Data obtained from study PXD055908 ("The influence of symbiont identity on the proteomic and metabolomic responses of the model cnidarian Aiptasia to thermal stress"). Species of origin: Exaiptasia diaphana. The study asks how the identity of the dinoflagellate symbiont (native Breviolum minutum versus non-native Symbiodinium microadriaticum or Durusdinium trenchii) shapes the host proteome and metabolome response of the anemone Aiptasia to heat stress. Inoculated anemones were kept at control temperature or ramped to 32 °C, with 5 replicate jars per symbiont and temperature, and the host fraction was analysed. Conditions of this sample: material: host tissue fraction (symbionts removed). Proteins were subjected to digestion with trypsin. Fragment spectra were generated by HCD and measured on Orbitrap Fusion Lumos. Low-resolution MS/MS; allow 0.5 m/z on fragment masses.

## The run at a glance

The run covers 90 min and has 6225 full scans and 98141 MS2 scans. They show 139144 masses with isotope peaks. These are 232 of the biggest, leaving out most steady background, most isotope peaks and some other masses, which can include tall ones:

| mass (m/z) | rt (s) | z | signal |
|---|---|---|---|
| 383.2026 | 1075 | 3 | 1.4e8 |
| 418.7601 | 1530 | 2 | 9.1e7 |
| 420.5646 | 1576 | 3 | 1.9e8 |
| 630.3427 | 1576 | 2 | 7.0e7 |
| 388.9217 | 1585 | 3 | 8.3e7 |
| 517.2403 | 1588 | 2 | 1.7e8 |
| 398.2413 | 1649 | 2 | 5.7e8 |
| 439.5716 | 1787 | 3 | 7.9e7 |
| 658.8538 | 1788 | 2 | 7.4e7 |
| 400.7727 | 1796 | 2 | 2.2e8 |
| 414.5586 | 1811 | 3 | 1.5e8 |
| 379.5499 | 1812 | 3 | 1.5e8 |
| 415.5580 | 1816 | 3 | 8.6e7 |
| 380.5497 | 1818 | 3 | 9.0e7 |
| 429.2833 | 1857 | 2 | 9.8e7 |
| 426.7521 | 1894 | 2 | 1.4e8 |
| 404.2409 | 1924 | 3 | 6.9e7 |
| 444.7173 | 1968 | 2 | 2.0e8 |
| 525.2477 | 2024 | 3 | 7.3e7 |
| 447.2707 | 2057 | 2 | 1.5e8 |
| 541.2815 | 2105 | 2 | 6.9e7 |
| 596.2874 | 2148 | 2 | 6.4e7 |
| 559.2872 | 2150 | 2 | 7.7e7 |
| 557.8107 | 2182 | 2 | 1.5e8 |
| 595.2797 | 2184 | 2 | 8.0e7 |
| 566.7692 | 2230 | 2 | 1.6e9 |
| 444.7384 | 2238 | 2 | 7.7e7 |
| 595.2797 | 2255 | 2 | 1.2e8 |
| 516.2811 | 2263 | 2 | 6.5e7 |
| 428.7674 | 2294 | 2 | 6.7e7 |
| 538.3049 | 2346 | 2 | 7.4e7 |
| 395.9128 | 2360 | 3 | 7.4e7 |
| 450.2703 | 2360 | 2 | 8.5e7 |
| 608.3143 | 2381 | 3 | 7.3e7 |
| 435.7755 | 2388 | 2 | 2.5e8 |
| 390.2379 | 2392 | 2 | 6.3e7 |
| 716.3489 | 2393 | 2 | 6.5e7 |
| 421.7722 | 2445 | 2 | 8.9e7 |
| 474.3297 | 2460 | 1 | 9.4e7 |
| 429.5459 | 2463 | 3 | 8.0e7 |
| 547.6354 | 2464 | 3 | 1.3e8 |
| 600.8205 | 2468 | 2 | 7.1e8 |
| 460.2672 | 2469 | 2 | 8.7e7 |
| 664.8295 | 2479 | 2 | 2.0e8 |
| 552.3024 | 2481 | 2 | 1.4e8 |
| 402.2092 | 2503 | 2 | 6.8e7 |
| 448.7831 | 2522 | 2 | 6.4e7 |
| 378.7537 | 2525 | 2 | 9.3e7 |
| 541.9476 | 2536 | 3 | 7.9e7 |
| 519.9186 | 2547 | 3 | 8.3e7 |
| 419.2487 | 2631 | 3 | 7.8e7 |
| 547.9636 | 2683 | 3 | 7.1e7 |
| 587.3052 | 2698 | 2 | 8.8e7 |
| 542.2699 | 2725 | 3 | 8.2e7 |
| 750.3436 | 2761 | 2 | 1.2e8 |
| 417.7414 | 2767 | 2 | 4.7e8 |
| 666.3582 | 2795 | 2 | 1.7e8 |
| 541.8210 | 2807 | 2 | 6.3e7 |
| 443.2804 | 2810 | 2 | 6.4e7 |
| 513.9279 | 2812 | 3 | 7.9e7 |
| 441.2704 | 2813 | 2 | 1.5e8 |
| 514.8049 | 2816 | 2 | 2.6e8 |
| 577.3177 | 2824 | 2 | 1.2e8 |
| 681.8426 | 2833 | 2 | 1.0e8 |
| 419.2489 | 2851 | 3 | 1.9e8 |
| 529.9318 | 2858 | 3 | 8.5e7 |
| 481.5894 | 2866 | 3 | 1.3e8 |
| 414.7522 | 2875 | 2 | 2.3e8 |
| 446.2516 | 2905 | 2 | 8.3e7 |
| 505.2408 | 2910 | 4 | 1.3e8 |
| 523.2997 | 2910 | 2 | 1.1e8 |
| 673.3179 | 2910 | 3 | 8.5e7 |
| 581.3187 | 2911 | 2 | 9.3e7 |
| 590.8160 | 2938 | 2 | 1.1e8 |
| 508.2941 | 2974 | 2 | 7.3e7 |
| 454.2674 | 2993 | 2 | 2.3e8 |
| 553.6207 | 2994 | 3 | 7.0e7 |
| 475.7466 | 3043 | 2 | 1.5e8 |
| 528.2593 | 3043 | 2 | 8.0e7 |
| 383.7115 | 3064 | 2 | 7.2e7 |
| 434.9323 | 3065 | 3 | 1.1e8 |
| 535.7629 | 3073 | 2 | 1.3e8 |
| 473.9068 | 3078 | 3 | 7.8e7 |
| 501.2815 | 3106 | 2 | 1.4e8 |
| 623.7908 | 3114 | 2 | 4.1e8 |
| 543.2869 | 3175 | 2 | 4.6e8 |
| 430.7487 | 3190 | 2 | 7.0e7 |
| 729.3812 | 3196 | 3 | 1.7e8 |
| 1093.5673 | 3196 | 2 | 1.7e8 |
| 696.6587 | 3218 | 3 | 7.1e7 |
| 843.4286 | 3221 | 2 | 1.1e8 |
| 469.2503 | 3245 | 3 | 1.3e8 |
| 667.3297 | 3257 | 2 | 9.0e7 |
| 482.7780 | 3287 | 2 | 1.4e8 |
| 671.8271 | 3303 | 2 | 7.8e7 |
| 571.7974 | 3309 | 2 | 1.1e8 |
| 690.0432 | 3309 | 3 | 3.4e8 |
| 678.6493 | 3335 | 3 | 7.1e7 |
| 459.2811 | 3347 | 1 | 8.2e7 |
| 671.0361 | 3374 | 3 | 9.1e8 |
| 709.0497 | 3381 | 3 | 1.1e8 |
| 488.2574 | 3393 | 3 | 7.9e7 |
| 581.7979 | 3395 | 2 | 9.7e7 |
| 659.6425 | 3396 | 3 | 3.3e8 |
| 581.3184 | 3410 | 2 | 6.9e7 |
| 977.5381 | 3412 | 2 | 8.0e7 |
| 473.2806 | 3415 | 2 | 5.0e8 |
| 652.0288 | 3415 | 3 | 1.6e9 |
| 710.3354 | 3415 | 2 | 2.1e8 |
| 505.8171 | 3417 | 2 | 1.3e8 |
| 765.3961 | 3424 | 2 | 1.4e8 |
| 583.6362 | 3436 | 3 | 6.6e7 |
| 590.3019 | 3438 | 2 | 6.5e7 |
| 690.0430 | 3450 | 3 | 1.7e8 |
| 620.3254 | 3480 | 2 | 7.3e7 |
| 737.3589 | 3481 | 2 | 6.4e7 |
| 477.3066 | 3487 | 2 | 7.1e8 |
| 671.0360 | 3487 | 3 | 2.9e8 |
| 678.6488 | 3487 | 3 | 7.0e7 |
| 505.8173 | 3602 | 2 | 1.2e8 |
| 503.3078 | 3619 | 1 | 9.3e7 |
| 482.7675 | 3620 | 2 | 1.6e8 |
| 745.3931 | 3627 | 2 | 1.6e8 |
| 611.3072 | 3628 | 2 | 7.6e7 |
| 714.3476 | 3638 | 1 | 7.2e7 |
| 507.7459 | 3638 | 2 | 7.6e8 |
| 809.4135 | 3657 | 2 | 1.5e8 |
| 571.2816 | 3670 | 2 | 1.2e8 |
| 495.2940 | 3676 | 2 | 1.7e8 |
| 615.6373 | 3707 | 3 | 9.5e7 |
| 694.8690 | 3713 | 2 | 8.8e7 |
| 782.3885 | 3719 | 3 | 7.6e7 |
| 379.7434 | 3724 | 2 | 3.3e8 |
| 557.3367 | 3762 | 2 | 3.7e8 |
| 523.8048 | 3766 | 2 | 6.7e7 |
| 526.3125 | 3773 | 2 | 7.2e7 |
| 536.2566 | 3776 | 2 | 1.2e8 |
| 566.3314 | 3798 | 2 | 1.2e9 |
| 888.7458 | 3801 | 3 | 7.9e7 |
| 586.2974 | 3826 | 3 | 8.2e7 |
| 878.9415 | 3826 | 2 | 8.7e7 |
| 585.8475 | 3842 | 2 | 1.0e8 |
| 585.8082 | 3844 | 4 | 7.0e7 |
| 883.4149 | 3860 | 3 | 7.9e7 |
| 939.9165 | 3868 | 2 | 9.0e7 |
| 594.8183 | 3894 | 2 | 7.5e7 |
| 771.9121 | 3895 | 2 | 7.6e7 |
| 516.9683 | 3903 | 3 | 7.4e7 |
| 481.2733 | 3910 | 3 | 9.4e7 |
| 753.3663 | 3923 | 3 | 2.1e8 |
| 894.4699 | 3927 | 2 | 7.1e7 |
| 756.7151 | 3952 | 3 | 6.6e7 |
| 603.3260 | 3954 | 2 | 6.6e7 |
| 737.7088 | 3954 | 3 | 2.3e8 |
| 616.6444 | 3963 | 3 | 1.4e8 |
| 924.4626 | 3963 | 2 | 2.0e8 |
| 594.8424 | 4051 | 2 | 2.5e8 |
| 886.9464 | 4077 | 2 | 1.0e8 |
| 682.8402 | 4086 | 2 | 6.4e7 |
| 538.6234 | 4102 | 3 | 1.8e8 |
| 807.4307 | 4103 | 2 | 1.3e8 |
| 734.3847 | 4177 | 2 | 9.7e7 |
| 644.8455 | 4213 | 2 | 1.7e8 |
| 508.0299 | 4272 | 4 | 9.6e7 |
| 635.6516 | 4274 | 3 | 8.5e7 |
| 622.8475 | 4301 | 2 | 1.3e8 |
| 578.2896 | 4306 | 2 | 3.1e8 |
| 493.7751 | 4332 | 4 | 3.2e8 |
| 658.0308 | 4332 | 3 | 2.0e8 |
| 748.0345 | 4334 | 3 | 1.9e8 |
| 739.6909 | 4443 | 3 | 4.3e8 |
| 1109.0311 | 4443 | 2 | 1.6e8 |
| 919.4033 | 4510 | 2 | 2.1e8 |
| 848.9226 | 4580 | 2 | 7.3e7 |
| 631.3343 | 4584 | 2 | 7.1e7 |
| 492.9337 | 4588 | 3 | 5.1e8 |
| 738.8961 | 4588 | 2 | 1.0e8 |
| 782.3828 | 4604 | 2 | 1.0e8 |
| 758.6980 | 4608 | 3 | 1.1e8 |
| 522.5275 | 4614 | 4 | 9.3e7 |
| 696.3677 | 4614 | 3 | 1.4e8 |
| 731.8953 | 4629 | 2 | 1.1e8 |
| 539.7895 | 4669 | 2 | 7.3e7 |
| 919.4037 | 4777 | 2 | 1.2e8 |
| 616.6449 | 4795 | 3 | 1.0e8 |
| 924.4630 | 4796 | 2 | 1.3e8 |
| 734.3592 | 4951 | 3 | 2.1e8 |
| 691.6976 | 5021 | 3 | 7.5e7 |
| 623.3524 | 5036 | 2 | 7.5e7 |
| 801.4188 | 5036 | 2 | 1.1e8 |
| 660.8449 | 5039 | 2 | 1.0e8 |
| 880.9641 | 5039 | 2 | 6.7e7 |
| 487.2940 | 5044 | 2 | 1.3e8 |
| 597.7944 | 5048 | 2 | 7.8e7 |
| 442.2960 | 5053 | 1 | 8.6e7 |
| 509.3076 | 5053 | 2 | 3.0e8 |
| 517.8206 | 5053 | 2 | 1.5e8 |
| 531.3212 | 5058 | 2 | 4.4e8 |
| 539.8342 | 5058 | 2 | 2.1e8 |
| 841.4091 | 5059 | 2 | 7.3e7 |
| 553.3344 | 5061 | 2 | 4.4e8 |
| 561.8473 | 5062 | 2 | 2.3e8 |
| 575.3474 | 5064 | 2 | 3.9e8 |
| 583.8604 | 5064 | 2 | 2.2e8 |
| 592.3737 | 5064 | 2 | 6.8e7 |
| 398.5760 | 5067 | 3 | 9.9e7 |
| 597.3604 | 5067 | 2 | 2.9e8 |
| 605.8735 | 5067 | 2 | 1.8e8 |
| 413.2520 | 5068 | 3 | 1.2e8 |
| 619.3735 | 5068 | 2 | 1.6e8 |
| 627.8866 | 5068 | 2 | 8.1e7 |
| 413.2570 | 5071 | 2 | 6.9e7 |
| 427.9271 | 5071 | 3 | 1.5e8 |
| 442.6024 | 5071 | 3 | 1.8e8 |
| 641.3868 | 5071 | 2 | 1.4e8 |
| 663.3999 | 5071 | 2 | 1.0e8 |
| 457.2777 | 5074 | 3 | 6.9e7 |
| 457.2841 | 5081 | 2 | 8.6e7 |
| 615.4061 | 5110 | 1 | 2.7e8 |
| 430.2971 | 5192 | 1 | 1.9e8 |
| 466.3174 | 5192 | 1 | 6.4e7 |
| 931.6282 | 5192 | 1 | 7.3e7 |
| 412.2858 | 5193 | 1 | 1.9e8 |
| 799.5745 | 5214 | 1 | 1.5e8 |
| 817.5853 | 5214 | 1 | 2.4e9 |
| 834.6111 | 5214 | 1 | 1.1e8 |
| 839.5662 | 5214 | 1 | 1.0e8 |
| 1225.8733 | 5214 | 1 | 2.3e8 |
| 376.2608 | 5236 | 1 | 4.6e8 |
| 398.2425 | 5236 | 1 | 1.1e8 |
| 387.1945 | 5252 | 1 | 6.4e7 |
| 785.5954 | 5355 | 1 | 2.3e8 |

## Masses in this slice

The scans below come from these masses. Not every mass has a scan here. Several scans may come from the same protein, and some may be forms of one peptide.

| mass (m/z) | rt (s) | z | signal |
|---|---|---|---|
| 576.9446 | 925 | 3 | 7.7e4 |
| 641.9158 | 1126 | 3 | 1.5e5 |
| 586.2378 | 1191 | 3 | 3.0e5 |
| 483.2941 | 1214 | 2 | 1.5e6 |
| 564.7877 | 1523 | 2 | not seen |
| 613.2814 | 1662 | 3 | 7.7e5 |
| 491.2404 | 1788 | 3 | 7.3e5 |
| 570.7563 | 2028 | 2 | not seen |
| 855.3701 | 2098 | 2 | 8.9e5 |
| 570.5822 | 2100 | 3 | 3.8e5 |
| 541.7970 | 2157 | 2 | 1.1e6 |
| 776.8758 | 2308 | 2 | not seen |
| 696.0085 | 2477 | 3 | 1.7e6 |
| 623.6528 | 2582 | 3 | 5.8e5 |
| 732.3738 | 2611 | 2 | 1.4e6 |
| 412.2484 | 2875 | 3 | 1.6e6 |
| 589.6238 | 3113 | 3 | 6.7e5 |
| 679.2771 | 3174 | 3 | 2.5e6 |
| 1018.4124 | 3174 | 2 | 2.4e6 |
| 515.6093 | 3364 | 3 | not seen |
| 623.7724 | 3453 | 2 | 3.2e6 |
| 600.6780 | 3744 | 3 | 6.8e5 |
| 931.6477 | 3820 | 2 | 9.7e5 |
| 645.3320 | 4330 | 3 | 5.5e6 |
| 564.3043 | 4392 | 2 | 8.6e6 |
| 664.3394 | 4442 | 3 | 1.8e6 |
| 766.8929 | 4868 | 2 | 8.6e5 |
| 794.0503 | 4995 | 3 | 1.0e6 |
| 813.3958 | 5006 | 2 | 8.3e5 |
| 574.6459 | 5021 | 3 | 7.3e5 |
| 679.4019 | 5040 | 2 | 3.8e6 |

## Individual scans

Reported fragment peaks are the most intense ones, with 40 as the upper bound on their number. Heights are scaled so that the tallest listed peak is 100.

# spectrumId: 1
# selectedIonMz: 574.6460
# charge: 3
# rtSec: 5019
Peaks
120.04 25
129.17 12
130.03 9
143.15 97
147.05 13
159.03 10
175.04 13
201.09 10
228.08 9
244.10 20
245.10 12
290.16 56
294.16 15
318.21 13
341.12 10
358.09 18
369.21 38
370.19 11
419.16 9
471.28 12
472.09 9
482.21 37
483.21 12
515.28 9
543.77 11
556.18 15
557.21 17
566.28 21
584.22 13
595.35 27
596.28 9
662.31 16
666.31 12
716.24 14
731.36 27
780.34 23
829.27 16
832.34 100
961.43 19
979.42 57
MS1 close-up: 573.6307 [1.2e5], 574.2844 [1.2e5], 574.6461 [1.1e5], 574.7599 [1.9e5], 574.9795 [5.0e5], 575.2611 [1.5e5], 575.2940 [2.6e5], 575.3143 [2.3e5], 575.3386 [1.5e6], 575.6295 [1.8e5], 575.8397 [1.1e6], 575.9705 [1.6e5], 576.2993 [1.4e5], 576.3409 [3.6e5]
Match: NQQTDEILNAILPPR
Assignment confidence: secure
Ion assignments:
y3	369.21
y4	482.21
y13-H2O 2+	731.36
y5	595.35
y7	780.34
b7	829.27
b5 2+	294.16
b6	716.24
y1	175.04
y4 isotope	483.21
y6	666.31
y3 isotope	370.19
y5 isotope	596.28

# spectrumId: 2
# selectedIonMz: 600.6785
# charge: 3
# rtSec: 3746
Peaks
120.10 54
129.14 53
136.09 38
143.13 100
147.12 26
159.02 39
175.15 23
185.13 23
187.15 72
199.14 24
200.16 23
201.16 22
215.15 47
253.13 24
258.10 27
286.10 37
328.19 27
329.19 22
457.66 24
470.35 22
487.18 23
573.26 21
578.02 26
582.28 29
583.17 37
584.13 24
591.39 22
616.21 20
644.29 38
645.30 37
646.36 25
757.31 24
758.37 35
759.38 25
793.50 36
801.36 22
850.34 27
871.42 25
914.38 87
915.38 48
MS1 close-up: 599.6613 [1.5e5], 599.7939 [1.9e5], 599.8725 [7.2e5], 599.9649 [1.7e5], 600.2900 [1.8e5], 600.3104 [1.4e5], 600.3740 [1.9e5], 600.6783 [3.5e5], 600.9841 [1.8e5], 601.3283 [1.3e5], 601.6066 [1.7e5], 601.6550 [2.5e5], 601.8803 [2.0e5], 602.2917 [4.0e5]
Match: not identified

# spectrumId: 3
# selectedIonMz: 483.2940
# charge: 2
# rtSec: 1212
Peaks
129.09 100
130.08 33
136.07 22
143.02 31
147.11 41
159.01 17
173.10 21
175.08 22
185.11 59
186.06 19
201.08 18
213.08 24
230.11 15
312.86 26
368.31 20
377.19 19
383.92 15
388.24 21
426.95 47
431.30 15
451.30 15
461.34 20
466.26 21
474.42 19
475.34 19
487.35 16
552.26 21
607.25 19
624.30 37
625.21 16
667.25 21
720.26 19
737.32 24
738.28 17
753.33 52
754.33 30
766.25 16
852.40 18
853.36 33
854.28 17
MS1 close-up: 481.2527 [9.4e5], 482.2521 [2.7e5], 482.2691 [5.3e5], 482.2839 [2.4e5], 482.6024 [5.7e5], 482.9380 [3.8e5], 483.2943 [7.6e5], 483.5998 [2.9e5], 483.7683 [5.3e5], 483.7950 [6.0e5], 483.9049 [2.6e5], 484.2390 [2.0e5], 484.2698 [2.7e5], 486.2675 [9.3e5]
Match: IVEHVAAVK
Assignment confidence: secure
Ion assignments:
y1-H2O	129.09
a2	185.11
y7	753.33
y8 2+	426.95
y1	147.11
y6	624.30
y7 isotope	754.33
y6 2+	312.86
b2	213.08
y4	388.24
y6-NH3	607.25
parent-H2O 2+	474.42
b7	720.26
y7 2+	377.19
y8	852.40
y6 isotope	625.21
y5	487.35

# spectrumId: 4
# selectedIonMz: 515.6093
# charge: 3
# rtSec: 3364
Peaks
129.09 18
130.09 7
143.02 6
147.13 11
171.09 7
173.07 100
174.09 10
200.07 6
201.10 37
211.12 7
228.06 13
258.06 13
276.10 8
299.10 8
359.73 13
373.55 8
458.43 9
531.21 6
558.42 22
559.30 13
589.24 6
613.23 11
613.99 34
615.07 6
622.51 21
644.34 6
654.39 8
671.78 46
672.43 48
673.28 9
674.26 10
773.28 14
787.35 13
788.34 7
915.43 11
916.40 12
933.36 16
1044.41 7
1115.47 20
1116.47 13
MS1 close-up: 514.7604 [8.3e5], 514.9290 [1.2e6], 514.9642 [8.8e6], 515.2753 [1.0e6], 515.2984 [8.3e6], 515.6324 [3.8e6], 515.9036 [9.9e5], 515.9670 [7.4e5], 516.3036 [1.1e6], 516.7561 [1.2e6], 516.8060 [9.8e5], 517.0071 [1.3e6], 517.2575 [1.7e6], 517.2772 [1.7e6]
Match: TRC(+57.02)IPGSSSPELLK
Assignment confidence: outside chance
Runners-up: LSC(+57.02)PTQNNEKLIK (outside chance)
Ion assignments (top candidate):
y1-H2O	129.09
y7	773.28
b2	258.06
y1	147.13
y12 2+	644.34
b4	531.21

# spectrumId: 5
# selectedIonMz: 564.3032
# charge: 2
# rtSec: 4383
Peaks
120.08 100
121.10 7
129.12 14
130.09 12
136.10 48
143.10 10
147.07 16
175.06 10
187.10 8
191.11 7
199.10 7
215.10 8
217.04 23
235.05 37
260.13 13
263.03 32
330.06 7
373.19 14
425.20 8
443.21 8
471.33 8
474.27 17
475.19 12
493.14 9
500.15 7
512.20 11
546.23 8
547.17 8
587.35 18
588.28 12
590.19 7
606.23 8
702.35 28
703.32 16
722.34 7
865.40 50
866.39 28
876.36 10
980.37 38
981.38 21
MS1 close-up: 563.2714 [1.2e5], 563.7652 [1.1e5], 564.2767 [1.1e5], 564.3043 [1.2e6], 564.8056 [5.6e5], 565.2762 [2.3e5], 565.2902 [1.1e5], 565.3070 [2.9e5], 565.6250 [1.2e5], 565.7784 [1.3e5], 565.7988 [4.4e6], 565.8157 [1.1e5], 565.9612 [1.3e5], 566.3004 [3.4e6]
Match: FDYDITLLK
Assignment confidence: secure
Ion assignments:
y7	865.40
immonium Y	136.10
y8	980.37
a2	235.05
b2	263.03
y6	702.35
y7 isotope	866.39
y5	587.35
y4	474.27
y6 isotope	703.32
y1	147.07
y1-H2O	129.12
y3	373.19
y2	260.13

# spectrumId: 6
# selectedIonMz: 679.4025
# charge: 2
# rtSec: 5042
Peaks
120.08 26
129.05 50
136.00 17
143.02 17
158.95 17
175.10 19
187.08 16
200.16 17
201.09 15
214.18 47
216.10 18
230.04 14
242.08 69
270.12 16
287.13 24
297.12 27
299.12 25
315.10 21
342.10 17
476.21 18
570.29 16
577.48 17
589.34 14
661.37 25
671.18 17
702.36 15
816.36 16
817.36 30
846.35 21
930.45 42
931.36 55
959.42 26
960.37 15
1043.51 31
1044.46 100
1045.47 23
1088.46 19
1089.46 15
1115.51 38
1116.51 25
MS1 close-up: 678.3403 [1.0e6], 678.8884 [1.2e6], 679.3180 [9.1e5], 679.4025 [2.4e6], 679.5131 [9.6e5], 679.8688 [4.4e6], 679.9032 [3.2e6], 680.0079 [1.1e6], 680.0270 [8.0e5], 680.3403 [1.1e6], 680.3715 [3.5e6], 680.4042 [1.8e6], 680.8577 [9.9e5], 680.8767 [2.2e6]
Match: VSQIIDLLDLTK
Assignment confidence: secure
Ion assignments:
y1-H2O	129.05
y8	930.45
y9	1043.51
y7	817.36
b3-H2O	297.12
a3	287.13
b3	315.10
y4	476.21
a2	158.95
b2	187.08
y6	702.36
y2-H2O	230.04
y5	589.34

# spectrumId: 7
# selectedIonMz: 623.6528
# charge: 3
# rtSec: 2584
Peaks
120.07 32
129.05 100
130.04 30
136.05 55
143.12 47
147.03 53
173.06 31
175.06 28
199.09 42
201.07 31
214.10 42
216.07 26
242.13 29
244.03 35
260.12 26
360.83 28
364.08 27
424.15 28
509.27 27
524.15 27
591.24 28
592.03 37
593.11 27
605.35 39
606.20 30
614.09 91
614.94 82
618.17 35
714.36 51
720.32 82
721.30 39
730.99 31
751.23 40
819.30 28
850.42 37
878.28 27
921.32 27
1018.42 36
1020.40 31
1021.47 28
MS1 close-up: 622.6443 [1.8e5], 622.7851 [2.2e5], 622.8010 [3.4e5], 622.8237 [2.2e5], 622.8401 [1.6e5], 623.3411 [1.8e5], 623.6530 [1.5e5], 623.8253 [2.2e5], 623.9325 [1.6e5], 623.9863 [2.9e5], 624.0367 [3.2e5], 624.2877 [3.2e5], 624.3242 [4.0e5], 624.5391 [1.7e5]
Match: QITVYDESNVPAKYNK
Assignment confidence: secure
Ion assignments:
y1-H2O	129.05
y6 or b6	720.32
immonium Y	136.05
y1	147.03
y12 2+	714.36
a2	214.10
b5	605.35
y9	1020.40
b2	242.13
y6 2+ or b6 2+	360.83
y3	424.15
y7	819.30

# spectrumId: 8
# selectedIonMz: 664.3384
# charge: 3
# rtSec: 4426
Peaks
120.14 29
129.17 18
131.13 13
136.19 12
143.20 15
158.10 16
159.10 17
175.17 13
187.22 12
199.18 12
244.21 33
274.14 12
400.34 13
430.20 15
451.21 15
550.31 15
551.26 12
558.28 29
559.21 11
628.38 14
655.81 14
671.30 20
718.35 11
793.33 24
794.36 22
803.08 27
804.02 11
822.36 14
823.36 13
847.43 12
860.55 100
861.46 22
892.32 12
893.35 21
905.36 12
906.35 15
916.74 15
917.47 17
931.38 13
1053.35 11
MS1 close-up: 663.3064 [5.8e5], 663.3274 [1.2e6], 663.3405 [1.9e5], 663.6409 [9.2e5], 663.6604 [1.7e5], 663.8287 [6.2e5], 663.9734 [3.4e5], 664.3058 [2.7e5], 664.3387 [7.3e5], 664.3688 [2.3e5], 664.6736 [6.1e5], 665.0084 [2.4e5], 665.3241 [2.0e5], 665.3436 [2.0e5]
Match: (+57.02)-TLDSWRDEFLIQASPR
Assignment confidence: probable
Ion assignments:
y14 2+ or b14 2+	860.55
a2	244.21
immonium F	120.14
y5	558.28
y13 2+	803.08
y6	671.30
y1-NH3	158.10
y4	430.20
y1	175.17
a1	131.13
b7	931.38
y5 isotope	559.21

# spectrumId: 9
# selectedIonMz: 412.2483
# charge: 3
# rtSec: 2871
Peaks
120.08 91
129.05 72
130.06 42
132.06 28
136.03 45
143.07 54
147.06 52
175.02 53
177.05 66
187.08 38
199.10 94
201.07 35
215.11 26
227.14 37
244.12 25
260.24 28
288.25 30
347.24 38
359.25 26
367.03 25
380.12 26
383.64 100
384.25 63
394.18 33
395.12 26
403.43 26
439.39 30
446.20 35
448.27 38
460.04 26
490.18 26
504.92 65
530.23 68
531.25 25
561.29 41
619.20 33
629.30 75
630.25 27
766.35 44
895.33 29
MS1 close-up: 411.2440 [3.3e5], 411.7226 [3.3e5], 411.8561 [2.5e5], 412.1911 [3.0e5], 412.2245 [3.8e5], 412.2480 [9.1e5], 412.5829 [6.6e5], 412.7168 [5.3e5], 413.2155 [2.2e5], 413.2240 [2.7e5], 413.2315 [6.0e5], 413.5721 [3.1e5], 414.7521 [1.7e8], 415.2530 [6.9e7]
Match: LLLEHVNQLR
Assignment confidence: secure
Ion assignments:
y6 2+	383.64
a2	199.10
y5	629.30
y4	530.23
y8 2+	504.92
y1	175.02
y6	766.35
y9 2+	561.29
y7 2+	448.27
b2	227.14
y2	288.25
y7	895.33
y5 isotope	630.25
y4 isotope	531.25

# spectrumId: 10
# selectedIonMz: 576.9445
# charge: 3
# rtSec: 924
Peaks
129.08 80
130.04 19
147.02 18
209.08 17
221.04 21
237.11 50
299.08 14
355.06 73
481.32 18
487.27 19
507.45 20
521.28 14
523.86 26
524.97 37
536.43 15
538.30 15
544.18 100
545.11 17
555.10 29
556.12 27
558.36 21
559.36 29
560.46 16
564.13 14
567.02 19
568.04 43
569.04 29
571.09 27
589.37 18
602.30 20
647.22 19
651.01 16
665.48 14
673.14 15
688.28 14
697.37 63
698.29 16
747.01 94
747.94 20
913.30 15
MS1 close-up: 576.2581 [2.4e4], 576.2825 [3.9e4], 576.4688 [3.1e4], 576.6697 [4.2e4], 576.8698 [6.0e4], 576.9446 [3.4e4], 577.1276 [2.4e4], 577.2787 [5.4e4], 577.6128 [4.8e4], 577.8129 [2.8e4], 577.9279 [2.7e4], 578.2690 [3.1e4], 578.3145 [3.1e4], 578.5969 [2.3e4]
Match: VHVTDESGSSKDTNPR
Assignment confidence: secure
Ion assignments:
y15 3+	544.18
y14 2+	747.01
y13 2+	697.37
b2	237.11
y10 2+	524.97
parent-H2O 3+	571.09
y5	602.30
y12 2+	647.22
y4	487.27
y11 2+	589.37
y9 2+	481.32
a2	209.08
b11 2+	564.13

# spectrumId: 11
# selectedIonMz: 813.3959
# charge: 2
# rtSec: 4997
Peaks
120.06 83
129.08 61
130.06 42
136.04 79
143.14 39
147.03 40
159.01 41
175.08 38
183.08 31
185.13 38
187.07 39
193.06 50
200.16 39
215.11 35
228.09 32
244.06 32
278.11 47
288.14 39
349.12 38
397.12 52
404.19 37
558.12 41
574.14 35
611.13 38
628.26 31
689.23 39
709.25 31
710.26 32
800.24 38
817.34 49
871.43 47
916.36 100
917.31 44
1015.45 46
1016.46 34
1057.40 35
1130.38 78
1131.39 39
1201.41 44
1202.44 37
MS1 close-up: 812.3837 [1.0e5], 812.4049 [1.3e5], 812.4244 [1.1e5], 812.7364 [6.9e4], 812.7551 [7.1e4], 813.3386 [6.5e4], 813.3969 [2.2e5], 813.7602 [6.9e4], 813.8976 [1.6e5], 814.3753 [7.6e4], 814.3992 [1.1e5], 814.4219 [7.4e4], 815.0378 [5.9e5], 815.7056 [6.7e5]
Match: YGGFADVVQDAVDAAK
Assignment confidence: secure
Ion assignments:
y9	916.36
immonium F	120.06
y11	1130.38
y1-H2O	129.08
a4	397.12
a2	193.06
y8	817.34
b3	278.11
y10	1015.45
y12	1201.41
y9 isotope	917.31
y1	147.03
y7	689.23
y11 isotope	1131.39
b6	611.13
y4	404.19
y12 isotope	1202.44
y6	574.14
y10 isotope	1016.46
b7	710.26

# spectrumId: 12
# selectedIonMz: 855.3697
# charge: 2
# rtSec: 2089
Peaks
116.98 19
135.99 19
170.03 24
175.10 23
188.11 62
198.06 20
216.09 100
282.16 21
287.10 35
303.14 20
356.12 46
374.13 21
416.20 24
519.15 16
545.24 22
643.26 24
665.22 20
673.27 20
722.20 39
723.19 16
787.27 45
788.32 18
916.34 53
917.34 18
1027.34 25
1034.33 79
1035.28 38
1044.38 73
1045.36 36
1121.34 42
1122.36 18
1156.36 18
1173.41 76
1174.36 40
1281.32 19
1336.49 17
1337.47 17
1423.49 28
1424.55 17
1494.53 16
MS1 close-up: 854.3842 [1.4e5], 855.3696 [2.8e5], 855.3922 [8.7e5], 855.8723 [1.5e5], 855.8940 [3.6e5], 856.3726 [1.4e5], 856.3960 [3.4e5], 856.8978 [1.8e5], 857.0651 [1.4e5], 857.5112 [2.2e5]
Match: LSVEC(+57.02)SPSQGPC(+57.02)C(+57.02)TK
Assignment confidence: probable
Ion assignments:
y9	1034.33
y10	1121.34
y6	722.20
y9 isotope	1035.28
b10-H2O	1027.34
b3-H2O	282.16
y5	665.22
y11	1281.32
y10 isotope	1122.36
y6 isotope	723.19

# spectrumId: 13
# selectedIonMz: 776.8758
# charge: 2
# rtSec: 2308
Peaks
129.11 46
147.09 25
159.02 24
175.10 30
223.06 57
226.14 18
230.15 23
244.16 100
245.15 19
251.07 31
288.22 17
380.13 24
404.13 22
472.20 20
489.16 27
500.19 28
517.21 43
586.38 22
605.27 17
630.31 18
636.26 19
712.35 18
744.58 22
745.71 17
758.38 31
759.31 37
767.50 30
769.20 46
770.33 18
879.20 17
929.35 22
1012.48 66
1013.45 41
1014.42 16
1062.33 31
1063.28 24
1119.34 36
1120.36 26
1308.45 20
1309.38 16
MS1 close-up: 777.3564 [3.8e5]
Match: SYEC(+57.02)PEISVKDPK at M+1
Assignment confidence: secure
Ion assignments:
y2	244.16
y9	1012.48
a2	223.06
y1-H2O	129.11
y9 isotope	1013.45
b2	251.07
parent-H2O 2+	767.50
y1	147.09
b3	380.13
y5	586.38
b11	1308.45
y2-H2O	226.14
b7	879.20
b11 isotope	1309.38

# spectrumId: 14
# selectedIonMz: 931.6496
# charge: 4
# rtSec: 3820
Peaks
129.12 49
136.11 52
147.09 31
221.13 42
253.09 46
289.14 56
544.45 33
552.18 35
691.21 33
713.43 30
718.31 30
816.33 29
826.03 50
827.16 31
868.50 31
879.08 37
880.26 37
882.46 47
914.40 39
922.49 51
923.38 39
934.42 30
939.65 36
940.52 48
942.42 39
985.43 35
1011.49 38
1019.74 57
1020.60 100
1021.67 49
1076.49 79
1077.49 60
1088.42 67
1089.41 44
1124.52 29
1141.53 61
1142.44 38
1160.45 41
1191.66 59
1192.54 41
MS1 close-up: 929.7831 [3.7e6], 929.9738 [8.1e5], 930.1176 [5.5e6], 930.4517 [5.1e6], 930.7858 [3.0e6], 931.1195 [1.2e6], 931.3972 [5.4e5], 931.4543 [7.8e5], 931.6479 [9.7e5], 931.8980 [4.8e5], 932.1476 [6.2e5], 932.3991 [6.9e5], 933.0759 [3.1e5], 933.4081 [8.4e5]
Match: YGLEEC(+57.02)QC(+57.02)TAETELC(+57.02)DIC(+57.02)C(+57.02)KNPGKDEC(+57.02)LAAK at M+1
Assignment confidence: probable
Ion assignments:
y18 2+	1076.49
y10	1088.42
y20 2+	1191.66
y3	289.14
immonium Y	136.11
y14 2+	826.03
y1-H2O	129.12
y15 2+	882.46
y10 isotope	1089.41
b2	221.13
y6	691.21
y1	147.09
y8	934.42
y18 3+	718.31
b9-NH3 or y28-H2O 3+	1124.52

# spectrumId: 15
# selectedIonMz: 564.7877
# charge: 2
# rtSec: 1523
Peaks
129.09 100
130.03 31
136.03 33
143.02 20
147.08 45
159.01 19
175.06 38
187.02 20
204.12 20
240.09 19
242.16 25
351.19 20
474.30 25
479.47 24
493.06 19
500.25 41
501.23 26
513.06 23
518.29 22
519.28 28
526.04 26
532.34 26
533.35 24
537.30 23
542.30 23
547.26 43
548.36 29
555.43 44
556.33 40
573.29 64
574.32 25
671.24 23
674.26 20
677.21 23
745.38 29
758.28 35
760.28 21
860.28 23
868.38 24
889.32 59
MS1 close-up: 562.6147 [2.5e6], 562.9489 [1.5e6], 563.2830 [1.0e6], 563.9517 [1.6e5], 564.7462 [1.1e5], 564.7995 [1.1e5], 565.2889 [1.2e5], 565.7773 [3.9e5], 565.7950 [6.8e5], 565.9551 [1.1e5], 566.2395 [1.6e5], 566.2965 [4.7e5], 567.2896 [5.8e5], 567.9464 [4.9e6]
Match: not identified

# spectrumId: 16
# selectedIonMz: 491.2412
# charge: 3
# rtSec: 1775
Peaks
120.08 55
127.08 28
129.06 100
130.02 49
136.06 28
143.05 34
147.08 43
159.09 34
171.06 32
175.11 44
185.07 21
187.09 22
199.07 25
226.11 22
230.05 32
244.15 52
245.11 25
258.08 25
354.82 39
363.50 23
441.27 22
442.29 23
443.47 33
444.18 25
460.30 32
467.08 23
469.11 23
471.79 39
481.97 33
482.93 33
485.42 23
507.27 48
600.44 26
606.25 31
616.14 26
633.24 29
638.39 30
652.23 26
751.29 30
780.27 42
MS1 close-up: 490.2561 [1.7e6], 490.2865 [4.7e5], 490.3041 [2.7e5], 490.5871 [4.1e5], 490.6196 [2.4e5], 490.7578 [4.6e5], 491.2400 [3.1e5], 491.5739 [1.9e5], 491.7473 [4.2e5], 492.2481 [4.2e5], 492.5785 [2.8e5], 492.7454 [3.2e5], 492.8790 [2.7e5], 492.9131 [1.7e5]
Match: ESELASEHETALR
Assignment confidence: secure
Ion assignments:
y1	175.11
y8 2+	471.79
y4	460.30
b2-H2O	199.07
y6 2+	363.50
b8 2+ or y4-H2O	442.29
parent-H2O 3+	485.42
b4-H2O	441.27

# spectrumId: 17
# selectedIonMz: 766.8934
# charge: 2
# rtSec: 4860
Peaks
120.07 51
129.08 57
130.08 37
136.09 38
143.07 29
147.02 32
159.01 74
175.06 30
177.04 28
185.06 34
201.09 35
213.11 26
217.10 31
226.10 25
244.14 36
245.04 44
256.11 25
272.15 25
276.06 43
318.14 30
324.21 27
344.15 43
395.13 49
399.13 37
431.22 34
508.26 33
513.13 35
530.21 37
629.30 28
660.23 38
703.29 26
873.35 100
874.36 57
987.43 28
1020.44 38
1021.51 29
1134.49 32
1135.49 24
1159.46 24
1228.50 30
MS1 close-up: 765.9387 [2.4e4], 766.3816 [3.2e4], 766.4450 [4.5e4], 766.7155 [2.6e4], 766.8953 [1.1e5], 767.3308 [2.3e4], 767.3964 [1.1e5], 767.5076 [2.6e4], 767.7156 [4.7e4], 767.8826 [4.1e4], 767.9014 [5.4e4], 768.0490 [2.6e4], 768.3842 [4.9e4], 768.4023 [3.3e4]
Match: (+57.02)-DPENFPFVVLGNK
Assignment confidence: uncertain
Runners-up: DPE(+57.02)NFPFVVLGNK (outside chance)
Ion assignments (top candidate):
y8	873.35
y8 isotope	874.36
y1-H2O	129.08
immonium F	120.07
b5	660.23
y9	1020.44
y5	530.21
b3	399.13
b4	513.13
y4	431.22
y1	147.02
y10	1134.49
y3	318.14
y9 isotope	1021.51
y6	629.30
y10 isotope	1135.49

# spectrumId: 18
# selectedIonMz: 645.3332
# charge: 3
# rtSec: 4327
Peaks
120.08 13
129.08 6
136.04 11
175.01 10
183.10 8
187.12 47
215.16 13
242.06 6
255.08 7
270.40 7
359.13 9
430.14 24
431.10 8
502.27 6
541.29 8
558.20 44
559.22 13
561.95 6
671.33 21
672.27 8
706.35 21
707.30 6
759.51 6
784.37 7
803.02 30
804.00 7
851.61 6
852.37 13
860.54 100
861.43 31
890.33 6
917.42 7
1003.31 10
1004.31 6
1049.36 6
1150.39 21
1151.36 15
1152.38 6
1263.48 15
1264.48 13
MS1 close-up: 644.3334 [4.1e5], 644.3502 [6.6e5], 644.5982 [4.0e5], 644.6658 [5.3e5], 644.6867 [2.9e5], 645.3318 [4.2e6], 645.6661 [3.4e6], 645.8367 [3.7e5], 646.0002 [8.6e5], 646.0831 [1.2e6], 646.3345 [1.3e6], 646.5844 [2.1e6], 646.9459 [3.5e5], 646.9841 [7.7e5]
Relative to scan 8, the neutral mass is about 57.02 Da lighter. The peaks in common include that scan's y1, y4, y5, y6 and y13 2+.
Match: TLDSWRDEFLIQASPR
Assignment confidence: secure
Ion assignments:
y14 2+	860.54
a2	187.12
y5	558.20
y13 2+	803.02
y4	430.14
y6	671.33
b9	1150.39
b10	1263.48
b9 isotope	1151.36
b2	215.16
y5 isotope	559.22
b10 isotope	1264.48
immonium F	120.08
y1	175.01
b8	1003.31
y3	359.13
y6 isotope	672.27
y5-NH3	541.29
y4 isotope	431.10
y2-NH3	255.08
y7	784.37
y15 2+	917.42
y12 2+	759.51
b8 isotope	1004.31
b8 2+	502.27

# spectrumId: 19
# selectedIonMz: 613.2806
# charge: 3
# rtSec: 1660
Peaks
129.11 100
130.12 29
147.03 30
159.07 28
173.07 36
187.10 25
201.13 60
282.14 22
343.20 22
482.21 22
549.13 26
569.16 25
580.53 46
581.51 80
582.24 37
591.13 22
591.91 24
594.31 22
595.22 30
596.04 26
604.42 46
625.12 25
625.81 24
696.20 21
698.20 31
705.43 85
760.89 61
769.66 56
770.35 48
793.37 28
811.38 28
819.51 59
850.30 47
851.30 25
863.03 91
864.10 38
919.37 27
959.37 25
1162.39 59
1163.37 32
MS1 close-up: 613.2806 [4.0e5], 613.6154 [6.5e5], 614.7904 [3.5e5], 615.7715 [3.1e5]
Compared with scan 12, this peptide measures about 128.10 Da heavier. Shifted by that mass: that scan's y5 to 793.37 (y6 here), y6 to 850.30 (y7 here), y9 to 1162.39 (y10 here).
Match: LSVEC(+57.02)SPSQGPC(+57.02)C(+57.02)TKK
Assignment confidence: secure
Ion assignments:
y1-H2O	129.11
y15 2+	863.03
y12 2+	705.43
y10 2+	581.51
b2	201.13
y14 2+	819.51
y10	1162.39
y13 2+	769.66
y7	850.30
a2	173.07
y10 isotope	1163.37
y1	147.03
y6	793.37
y11 2+	625.12
y7 isotope	851.30
b3-H2O	282.14
y5	696.20

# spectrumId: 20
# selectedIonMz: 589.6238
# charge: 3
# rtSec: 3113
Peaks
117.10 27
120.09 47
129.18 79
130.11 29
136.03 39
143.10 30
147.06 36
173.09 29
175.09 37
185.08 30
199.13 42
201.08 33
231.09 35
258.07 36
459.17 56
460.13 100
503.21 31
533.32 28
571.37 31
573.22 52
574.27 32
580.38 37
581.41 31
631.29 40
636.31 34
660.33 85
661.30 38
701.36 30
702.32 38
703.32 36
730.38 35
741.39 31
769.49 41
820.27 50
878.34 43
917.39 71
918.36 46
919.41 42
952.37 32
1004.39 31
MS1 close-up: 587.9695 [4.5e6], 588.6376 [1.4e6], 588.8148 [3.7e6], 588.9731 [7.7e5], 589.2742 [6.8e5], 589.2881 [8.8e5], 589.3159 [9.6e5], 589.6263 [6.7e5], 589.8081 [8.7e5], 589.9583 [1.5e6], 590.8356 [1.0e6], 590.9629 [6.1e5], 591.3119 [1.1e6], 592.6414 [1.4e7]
Match: (+57.02)-SNNDKFSPC(+57.02)SLTAIR
Assignment confidence: uncertain
Runners-up: SNND(+57.02)KFSPC(+57.02)SLTAIR (outside chance)
Ion assignments (top candidate):
y4	460.13
y6	660.33
y8	917.39
y8 2+	459.17
y5	573.22
y7	820.27
immonium F	120.09
y8 isotope	918.36
y6 isotope	661.30
y1	175.09
a2	231.09
y9	1004.39
y9 2+	503.21
a1	117.10

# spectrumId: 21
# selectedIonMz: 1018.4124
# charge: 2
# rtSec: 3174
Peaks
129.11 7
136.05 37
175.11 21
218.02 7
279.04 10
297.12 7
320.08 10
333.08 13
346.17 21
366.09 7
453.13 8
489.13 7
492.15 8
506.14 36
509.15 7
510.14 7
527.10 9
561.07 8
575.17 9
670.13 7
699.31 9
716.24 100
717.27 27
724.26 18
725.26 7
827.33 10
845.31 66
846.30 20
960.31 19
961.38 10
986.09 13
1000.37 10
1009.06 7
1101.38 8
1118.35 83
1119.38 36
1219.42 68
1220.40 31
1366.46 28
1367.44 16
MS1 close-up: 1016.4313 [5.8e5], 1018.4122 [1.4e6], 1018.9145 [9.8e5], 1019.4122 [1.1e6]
Match: SSYDGC(+57.02)FTTGDEPIC(+57.02)GNR
Assignment confidence: secure
Ion assignments:
y6	716.24
y10	1118.35
y11	1219.42
y7	845.31
immonium Y	136.05
y10 isotope	1119.38
y4	506.14
y11 isotope	1220.40
y12	1366.46
y6 isotope	717.27
y1 or b2	175.11
y3	346.17
y7 isotope	846.30
y8	960.31
y12 isotope	1367.44
y8 isotope	961.38
y7-H2O	827.33
b3-H2O	320.08
y9-NH3	1000.37
y6-NH3	699.31
b4	453.13
b5-H2O	492.15
y10-NH3	1101.38
y4-NH3	489.13
y9 2+	509.15
b6	670.13
b5	510.14

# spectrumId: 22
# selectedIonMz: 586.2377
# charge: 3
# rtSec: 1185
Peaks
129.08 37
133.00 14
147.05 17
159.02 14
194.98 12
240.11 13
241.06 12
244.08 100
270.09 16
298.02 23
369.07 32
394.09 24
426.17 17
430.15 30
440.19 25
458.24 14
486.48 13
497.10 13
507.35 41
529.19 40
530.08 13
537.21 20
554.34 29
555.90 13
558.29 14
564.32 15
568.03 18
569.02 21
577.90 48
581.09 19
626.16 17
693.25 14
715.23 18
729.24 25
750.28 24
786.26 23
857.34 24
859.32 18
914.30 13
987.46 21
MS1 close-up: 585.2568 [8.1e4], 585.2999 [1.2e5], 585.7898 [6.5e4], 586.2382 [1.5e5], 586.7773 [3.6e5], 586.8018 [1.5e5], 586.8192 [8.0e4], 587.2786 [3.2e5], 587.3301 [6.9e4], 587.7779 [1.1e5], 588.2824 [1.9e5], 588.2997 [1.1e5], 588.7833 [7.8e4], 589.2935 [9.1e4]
Match: EKGEQC(+57.02)DC(+57.02)GDALSC(+57.02)K
Assignment confidence: secure
Ion assignments:
y4	507.35
y1-H2O	129.08
y3	394.09
y7 or y13 2+	750.28
b3-NH3	298.02
b6-NH3	715.23
b11 2+	626.16
b4-H2O	426.17
y1	147.05
y6	693.25
b2-H2O	240.11

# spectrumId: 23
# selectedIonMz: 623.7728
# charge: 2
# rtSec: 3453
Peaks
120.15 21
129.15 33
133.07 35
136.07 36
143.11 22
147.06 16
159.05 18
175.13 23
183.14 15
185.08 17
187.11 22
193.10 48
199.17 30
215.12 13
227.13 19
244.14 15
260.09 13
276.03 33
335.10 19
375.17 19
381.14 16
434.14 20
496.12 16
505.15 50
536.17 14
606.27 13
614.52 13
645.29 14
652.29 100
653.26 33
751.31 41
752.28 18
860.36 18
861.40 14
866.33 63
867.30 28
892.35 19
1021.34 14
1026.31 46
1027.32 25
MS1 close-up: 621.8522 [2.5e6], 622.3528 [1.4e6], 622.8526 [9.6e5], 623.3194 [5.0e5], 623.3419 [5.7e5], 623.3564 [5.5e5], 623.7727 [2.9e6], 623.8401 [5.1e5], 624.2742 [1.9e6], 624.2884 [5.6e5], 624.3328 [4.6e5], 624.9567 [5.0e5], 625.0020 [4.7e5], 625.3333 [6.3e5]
Match: GYC(+57.02)DVFAVC(+57.02)R
Assignment confidence: secure
Ion assignments:
y5	652.29
y7	866.33
y4	505.15
a2	193.10
y8	1026.31
y6	751.31
immonium Y	136.07
y5 isotope	653.26
y7 isotope	867.30
y8 isotope	1027.32
y1	175.13
immonium F	120.15
y3	434.14
y2	335.10
y6 isotope	752.28
b3	381.14
b4	496.12
parent-H2O 2+	614.52

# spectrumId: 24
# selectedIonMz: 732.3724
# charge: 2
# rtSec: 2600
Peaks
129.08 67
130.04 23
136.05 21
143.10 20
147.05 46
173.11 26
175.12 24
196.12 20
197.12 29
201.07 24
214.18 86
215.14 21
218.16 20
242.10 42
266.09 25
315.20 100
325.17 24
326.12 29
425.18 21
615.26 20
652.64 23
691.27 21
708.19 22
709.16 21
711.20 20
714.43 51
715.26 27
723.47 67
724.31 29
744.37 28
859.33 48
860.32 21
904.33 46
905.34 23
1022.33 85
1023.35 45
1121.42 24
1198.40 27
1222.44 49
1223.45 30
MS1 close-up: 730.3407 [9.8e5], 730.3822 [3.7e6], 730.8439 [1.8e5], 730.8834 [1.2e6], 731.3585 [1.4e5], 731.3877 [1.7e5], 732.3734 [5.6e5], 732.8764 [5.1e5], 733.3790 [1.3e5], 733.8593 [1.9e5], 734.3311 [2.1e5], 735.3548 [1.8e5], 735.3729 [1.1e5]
Relative to scan 7, this peptide measures about 405.21 Da lighter. Recurring here: that scan's b2 and y1. Shifted by that mass: that scan's y9 to 615.26 (y6 here).
Match: QITVYDESNVPAK
Assignment confidence: secure
Ion assignments:
y3 or a3	315.20
a2	214.18
y9	1022.33
parent-H2O 2+	723.47
y1-H2O	129.08
y11	1222.44
y8	859.33
y1	147.05
y9 isotope	1023.35
b2	242.10
y11 isotope	1223.45
b3-NH3	326.12
y7	744.37
b3-H2O	325.17
y10	1121.42
y2-NH3	201.07
b4-NH3	425.18
immonium Y	136.05
y8 isotope	860.32
y6	615.26
y2	218.16

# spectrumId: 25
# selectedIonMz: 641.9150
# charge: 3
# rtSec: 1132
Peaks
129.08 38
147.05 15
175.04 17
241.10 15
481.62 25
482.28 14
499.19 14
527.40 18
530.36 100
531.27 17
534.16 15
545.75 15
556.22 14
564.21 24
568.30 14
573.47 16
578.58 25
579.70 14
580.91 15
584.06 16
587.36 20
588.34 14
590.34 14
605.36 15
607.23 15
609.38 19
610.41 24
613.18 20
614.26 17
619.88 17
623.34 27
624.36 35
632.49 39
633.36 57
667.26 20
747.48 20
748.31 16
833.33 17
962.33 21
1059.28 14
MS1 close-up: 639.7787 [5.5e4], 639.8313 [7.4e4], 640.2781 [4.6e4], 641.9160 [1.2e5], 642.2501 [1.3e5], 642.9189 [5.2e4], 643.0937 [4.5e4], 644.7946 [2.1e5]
Match: EEGDC(+57.02)C(+57.02)NPPGTKDEC(+57.02)R
Assignment confidence: secure
Ion assignments:
y9 2+ or b9 2+	530.36
y8 2+ or b8 2+	481.62
y8 or b8	962.33
y12 2+	747.48
y11 2+	667.26
y10 2+	587.36
b11 2+	609.38
y14 2+	833.33
y1	175.04
b2-H2O	241.10
b9 or y9	1059.28
y14 3+	556.22

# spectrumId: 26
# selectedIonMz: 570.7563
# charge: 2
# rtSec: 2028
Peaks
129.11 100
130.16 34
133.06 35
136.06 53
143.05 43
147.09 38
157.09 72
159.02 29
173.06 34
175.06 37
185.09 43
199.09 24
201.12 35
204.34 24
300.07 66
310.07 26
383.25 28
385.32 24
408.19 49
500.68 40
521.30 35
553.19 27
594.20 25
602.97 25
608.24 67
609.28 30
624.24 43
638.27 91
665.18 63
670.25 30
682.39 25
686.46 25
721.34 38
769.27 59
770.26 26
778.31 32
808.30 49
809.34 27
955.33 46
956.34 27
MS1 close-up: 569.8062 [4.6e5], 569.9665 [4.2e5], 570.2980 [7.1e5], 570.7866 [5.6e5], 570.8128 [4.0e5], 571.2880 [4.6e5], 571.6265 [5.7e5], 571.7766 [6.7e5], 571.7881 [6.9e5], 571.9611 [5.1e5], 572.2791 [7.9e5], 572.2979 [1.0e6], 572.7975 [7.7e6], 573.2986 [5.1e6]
Match: GDC(+57.02)SLSIC(+57.02)TK
Assignment confidence: secure
Ion assignments:
y1-H2O	129.11
y5	608.24
y7	808.30
y3	408.19
y1	147.09
y6	721.34
y4	521.30
b2	173.06
y5 isotope	609.28
y7 isotope	809.34

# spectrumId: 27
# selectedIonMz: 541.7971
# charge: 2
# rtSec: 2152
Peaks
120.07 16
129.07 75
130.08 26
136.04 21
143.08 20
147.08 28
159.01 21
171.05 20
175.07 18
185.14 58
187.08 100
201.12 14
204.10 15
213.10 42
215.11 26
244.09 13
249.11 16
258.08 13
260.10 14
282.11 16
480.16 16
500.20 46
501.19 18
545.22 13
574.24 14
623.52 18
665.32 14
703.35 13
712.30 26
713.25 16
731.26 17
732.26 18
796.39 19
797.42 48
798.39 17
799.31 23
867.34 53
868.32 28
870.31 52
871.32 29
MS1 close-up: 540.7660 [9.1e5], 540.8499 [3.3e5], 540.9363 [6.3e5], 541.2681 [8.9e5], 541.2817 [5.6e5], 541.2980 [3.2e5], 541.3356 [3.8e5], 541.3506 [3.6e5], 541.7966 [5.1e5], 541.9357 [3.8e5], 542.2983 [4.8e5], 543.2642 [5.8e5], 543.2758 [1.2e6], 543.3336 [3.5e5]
Match: VLASPDPEVR
Assignment confidence: secure
Ion assignments:
a2	185.14
y8	870.31
y4	500.20
b2	213.10
y8 isotope	871.32
y6	712.30
y7	799.31
y4 isotope	501.19
y1	175.07

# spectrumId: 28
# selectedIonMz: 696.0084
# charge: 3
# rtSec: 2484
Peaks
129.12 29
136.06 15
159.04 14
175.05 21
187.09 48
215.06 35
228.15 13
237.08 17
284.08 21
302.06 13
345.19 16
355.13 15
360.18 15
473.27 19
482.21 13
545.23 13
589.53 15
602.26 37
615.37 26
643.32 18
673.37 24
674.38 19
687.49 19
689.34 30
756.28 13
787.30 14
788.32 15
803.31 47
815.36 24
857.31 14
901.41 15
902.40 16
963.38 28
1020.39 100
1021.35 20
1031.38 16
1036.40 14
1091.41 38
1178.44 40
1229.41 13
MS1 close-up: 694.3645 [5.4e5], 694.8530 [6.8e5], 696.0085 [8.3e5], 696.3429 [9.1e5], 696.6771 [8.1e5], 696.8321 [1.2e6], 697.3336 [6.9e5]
Match: NGKDEVLTPTDENAEIGQR
Assignment confidence: secure
Ion assignments:
y5	602.26
y11 2+	615.37
y6	673.37
y1	175.05
y4	473.27
b6	643.32
y4 2+	237.08
y9	1031.38
y3	360.18
b8	857.31
y7	787.30
b7	756.28
y11	1229.41

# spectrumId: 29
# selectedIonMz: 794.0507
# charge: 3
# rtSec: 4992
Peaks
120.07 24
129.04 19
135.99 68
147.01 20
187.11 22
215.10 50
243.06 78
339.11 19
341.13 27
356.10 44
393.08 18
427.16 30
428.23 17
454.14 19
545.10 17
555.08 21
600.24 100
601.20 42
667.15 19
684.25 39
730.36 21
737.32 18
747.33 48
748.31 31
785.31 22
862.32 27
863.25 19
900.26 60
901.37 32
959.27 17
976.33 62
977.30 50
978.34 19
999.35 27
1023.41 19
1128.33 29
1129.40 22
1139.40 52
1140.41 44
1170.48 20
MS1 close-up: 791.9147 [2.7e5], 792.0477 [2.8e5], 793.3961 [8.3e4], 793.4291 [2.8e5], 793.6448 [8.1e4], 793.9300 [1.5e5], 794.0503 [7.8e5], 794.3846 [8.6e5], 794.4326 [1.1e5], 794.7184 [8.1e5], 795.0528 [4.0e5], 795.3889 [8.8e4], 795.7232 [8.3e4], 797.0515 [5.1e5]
Match: (+57.02)-NALAQETDVELYNDFPDQIK
Assignment confidence: uncertain
Ion assignments:
y5	600.24
b2	243.06
immonium Y	135.99
y8	976.33
b8	900.26
y9	1139.40
a2	215.10
y6	747.33
b3	356.10
y9 isotope	1140.41
y5 isotope	601.20
b6	684.25
b8 isotope	901.37
b4	427.16
b10	1128.33
b9	999.35
y7	862.32
immonium F	120.07
b7	785.31
b10 isotope	1129.40
b5	555.08
y6-NH3	730.36
y1	147.01
y1-H2O	129.04
b6-NH3	667.15
y7 isotope	863.25
b3-NH3	339.11
b7 2+	393.08
y8-NH3	959.27

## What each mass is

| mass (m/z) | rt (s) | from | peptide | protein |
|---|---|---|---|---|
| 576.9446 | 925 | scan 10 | VHVTDESGSSKDTNPR | Peptidase S54 rhomboid domain-containing protein (A0A913X5U6) |
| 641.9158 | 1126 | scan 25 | EEGDC(+57.02)C(+57.02)NPPGTKDEC(+57.02)R | ADAM10 endopeptidase (A0A913XV00) |
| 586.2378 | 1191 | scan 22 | EKGEQC(+57.02)DC(+57.02)GDALSC(+57.02)K | ADAM10 endopeptidase (A0A913XV00) |
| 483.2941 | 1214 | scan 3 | IVEHVAAVK | ADAM10 endopeptidase (A0A913XV00) |
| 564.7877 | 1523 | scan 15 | unlabelled | - |
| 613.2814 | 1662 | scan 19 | LSVEC(+57.02)SPSQGPC(+57.02)C(+57.02)TKK | ADAM10 endopeptidase (A0A913XV00) |
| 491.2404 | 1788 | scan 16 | ESELASEHETALR | MICOS complex subunit MIC60 (A0A913X164) |
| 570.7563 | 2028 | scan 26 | GDC(+57.02)SLSIC(+57.02)TK | ADAM10 endopeptidase (A0A913XV00) |
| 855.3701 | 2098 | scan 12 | LSVEC(+57.02)SPSQGPC(+57.02)C(+57.02)TK | ADAM10 endopeptidase (A0A913XV00) |
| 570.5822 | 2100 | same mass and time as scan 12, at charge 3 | LSVEC(+57.02)SPSQGPC(+57.02)C(+57.02)TK | ADAM10 endopeptidase (A0A913XV00) |
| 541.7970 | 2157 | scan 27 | VLASPDPEVR | Coatomer subunit beta (A0A913XAU2) |
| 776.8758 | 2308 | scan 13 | SYEC(+57.02)PEISVKDPK at M+1 | ADAM10 endopeptidase (A0A913XV00) |
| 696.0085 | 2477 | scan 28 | NGKDEVLTPTDENAEIGQR | Metalloendopeptidase (A0A913XBV8) |
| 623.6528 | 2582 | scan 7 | QITVYDESNVPAKYNK | ADAM10 endopeptidase (A0A913XV00) |
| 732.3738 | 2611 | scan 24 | QITVYDESNVPAK | ADAM10 endopeptidase (A0A913XV00) |
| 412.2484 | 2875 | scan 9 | LLLEHVNQLR | MICOS complex subunit MIC60 (A0A913X164) |
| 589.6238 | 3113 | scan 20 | (+57.02)-SNNDKFSPC(+57.02)SLTAIR (only a guess) | ADAM10 endopeptidase (A0A913XV00), if the peptide is right |
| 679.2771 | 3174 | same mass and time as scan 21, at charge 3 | SSYDGC(+57.02)FTTGDEPIC(+57.02)GNR | ADAM10 endopeptidase (A0A913XV00) |
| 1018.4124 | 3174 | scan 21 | SSYDGC(+57.02)FTTGDEPIC(+57.02)GNR | ADAM10 endopeptidase (A0A913XV00) |
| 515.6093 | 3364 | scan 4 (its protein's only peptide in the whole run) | TRC(+57.02)IPGSSSPELLK (only a guess) | Nucleolar protein 11 (A0A913Y9U4), if the peptide is right (rests on one peptide) |
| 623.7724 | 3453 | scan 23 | GYC(+57.02)DVFAVC(+57.02)R | ADAM10 endopeptidase (A0A913XV00) |
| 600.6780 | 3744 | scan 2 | unlabelled | - |
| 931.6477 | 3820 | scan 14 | YGLEEC(+57.02)QC(+57.02)TAETELC(+57.02)DIC(+57.02)C(+57.02)KNPGKDEC(+57.02)LAAK at M+1 | ADAM10 endopeptidase (A0A913XV00) |
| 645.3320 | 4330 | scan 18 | TLDSWRDEFLIQASPR | Rab7 (Q6EIK7) |
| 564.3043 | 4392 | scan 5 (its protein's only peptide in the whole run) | FDYDITLLK | Peptidase S1 domain-containing protein (A0A913XZD4) (rests on one peptide) |
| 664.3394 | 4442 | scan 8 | (+57.02)-TLDSWRDEFLIQASPR | Rab7 (Q6EIK7) |
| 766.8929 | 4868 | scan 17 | (+57.02)-DPENFPFVVLGNK (only a guess) | Rab7 (Q6EIK7), if the peptide is right |
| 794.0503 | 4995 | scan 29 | (+57.02)-NALAQETDVELYNDFPDQIK (uncertain) | Rab7 (Q6EIK7), if the peptide is right |
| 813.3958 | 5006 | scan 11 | YGGFADVVQDAVDAAK | Peptidase S54 rhomboid domain-containing protein (A0A913X5U6) |
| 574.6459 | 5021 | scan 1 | NQQTDEILNAILPPR | 33 kDa inner dynein arm light chain, axonemal (A0A913YGQ4) |
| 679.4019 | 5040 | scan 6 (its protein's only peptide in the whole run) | VSQIIDLLDLTK | ABC transporter domain-containing protein (A0A913XAU3) (rests on one peptide) |

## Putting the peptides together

- Scans 3, 7, 12, 13, 14, 19, 21, 22, 23, 24, 25 and 26: 12 peptides of ADAM10 endopeptidase (A0A913XV00). These scans cover residues 225-233, 259-274, 422-439, 442-472, 475-490, 515-527, 541-581 and 606-615 of its 712 residues. Scan 20 may belong here too.
- Scans 9 and 16: 2 peptides of MICOS complex subunit MIC60 (A0A913X164). These scans cover residues 309-318 and 521-533 of its 793 residues.
- Scans 10 and 11: 2 peptides of Peptidase S54 rhomboid domain-containing protein (A0A913X5U6). These scans cover residues 40-55 and 145-160 of its 835 residues.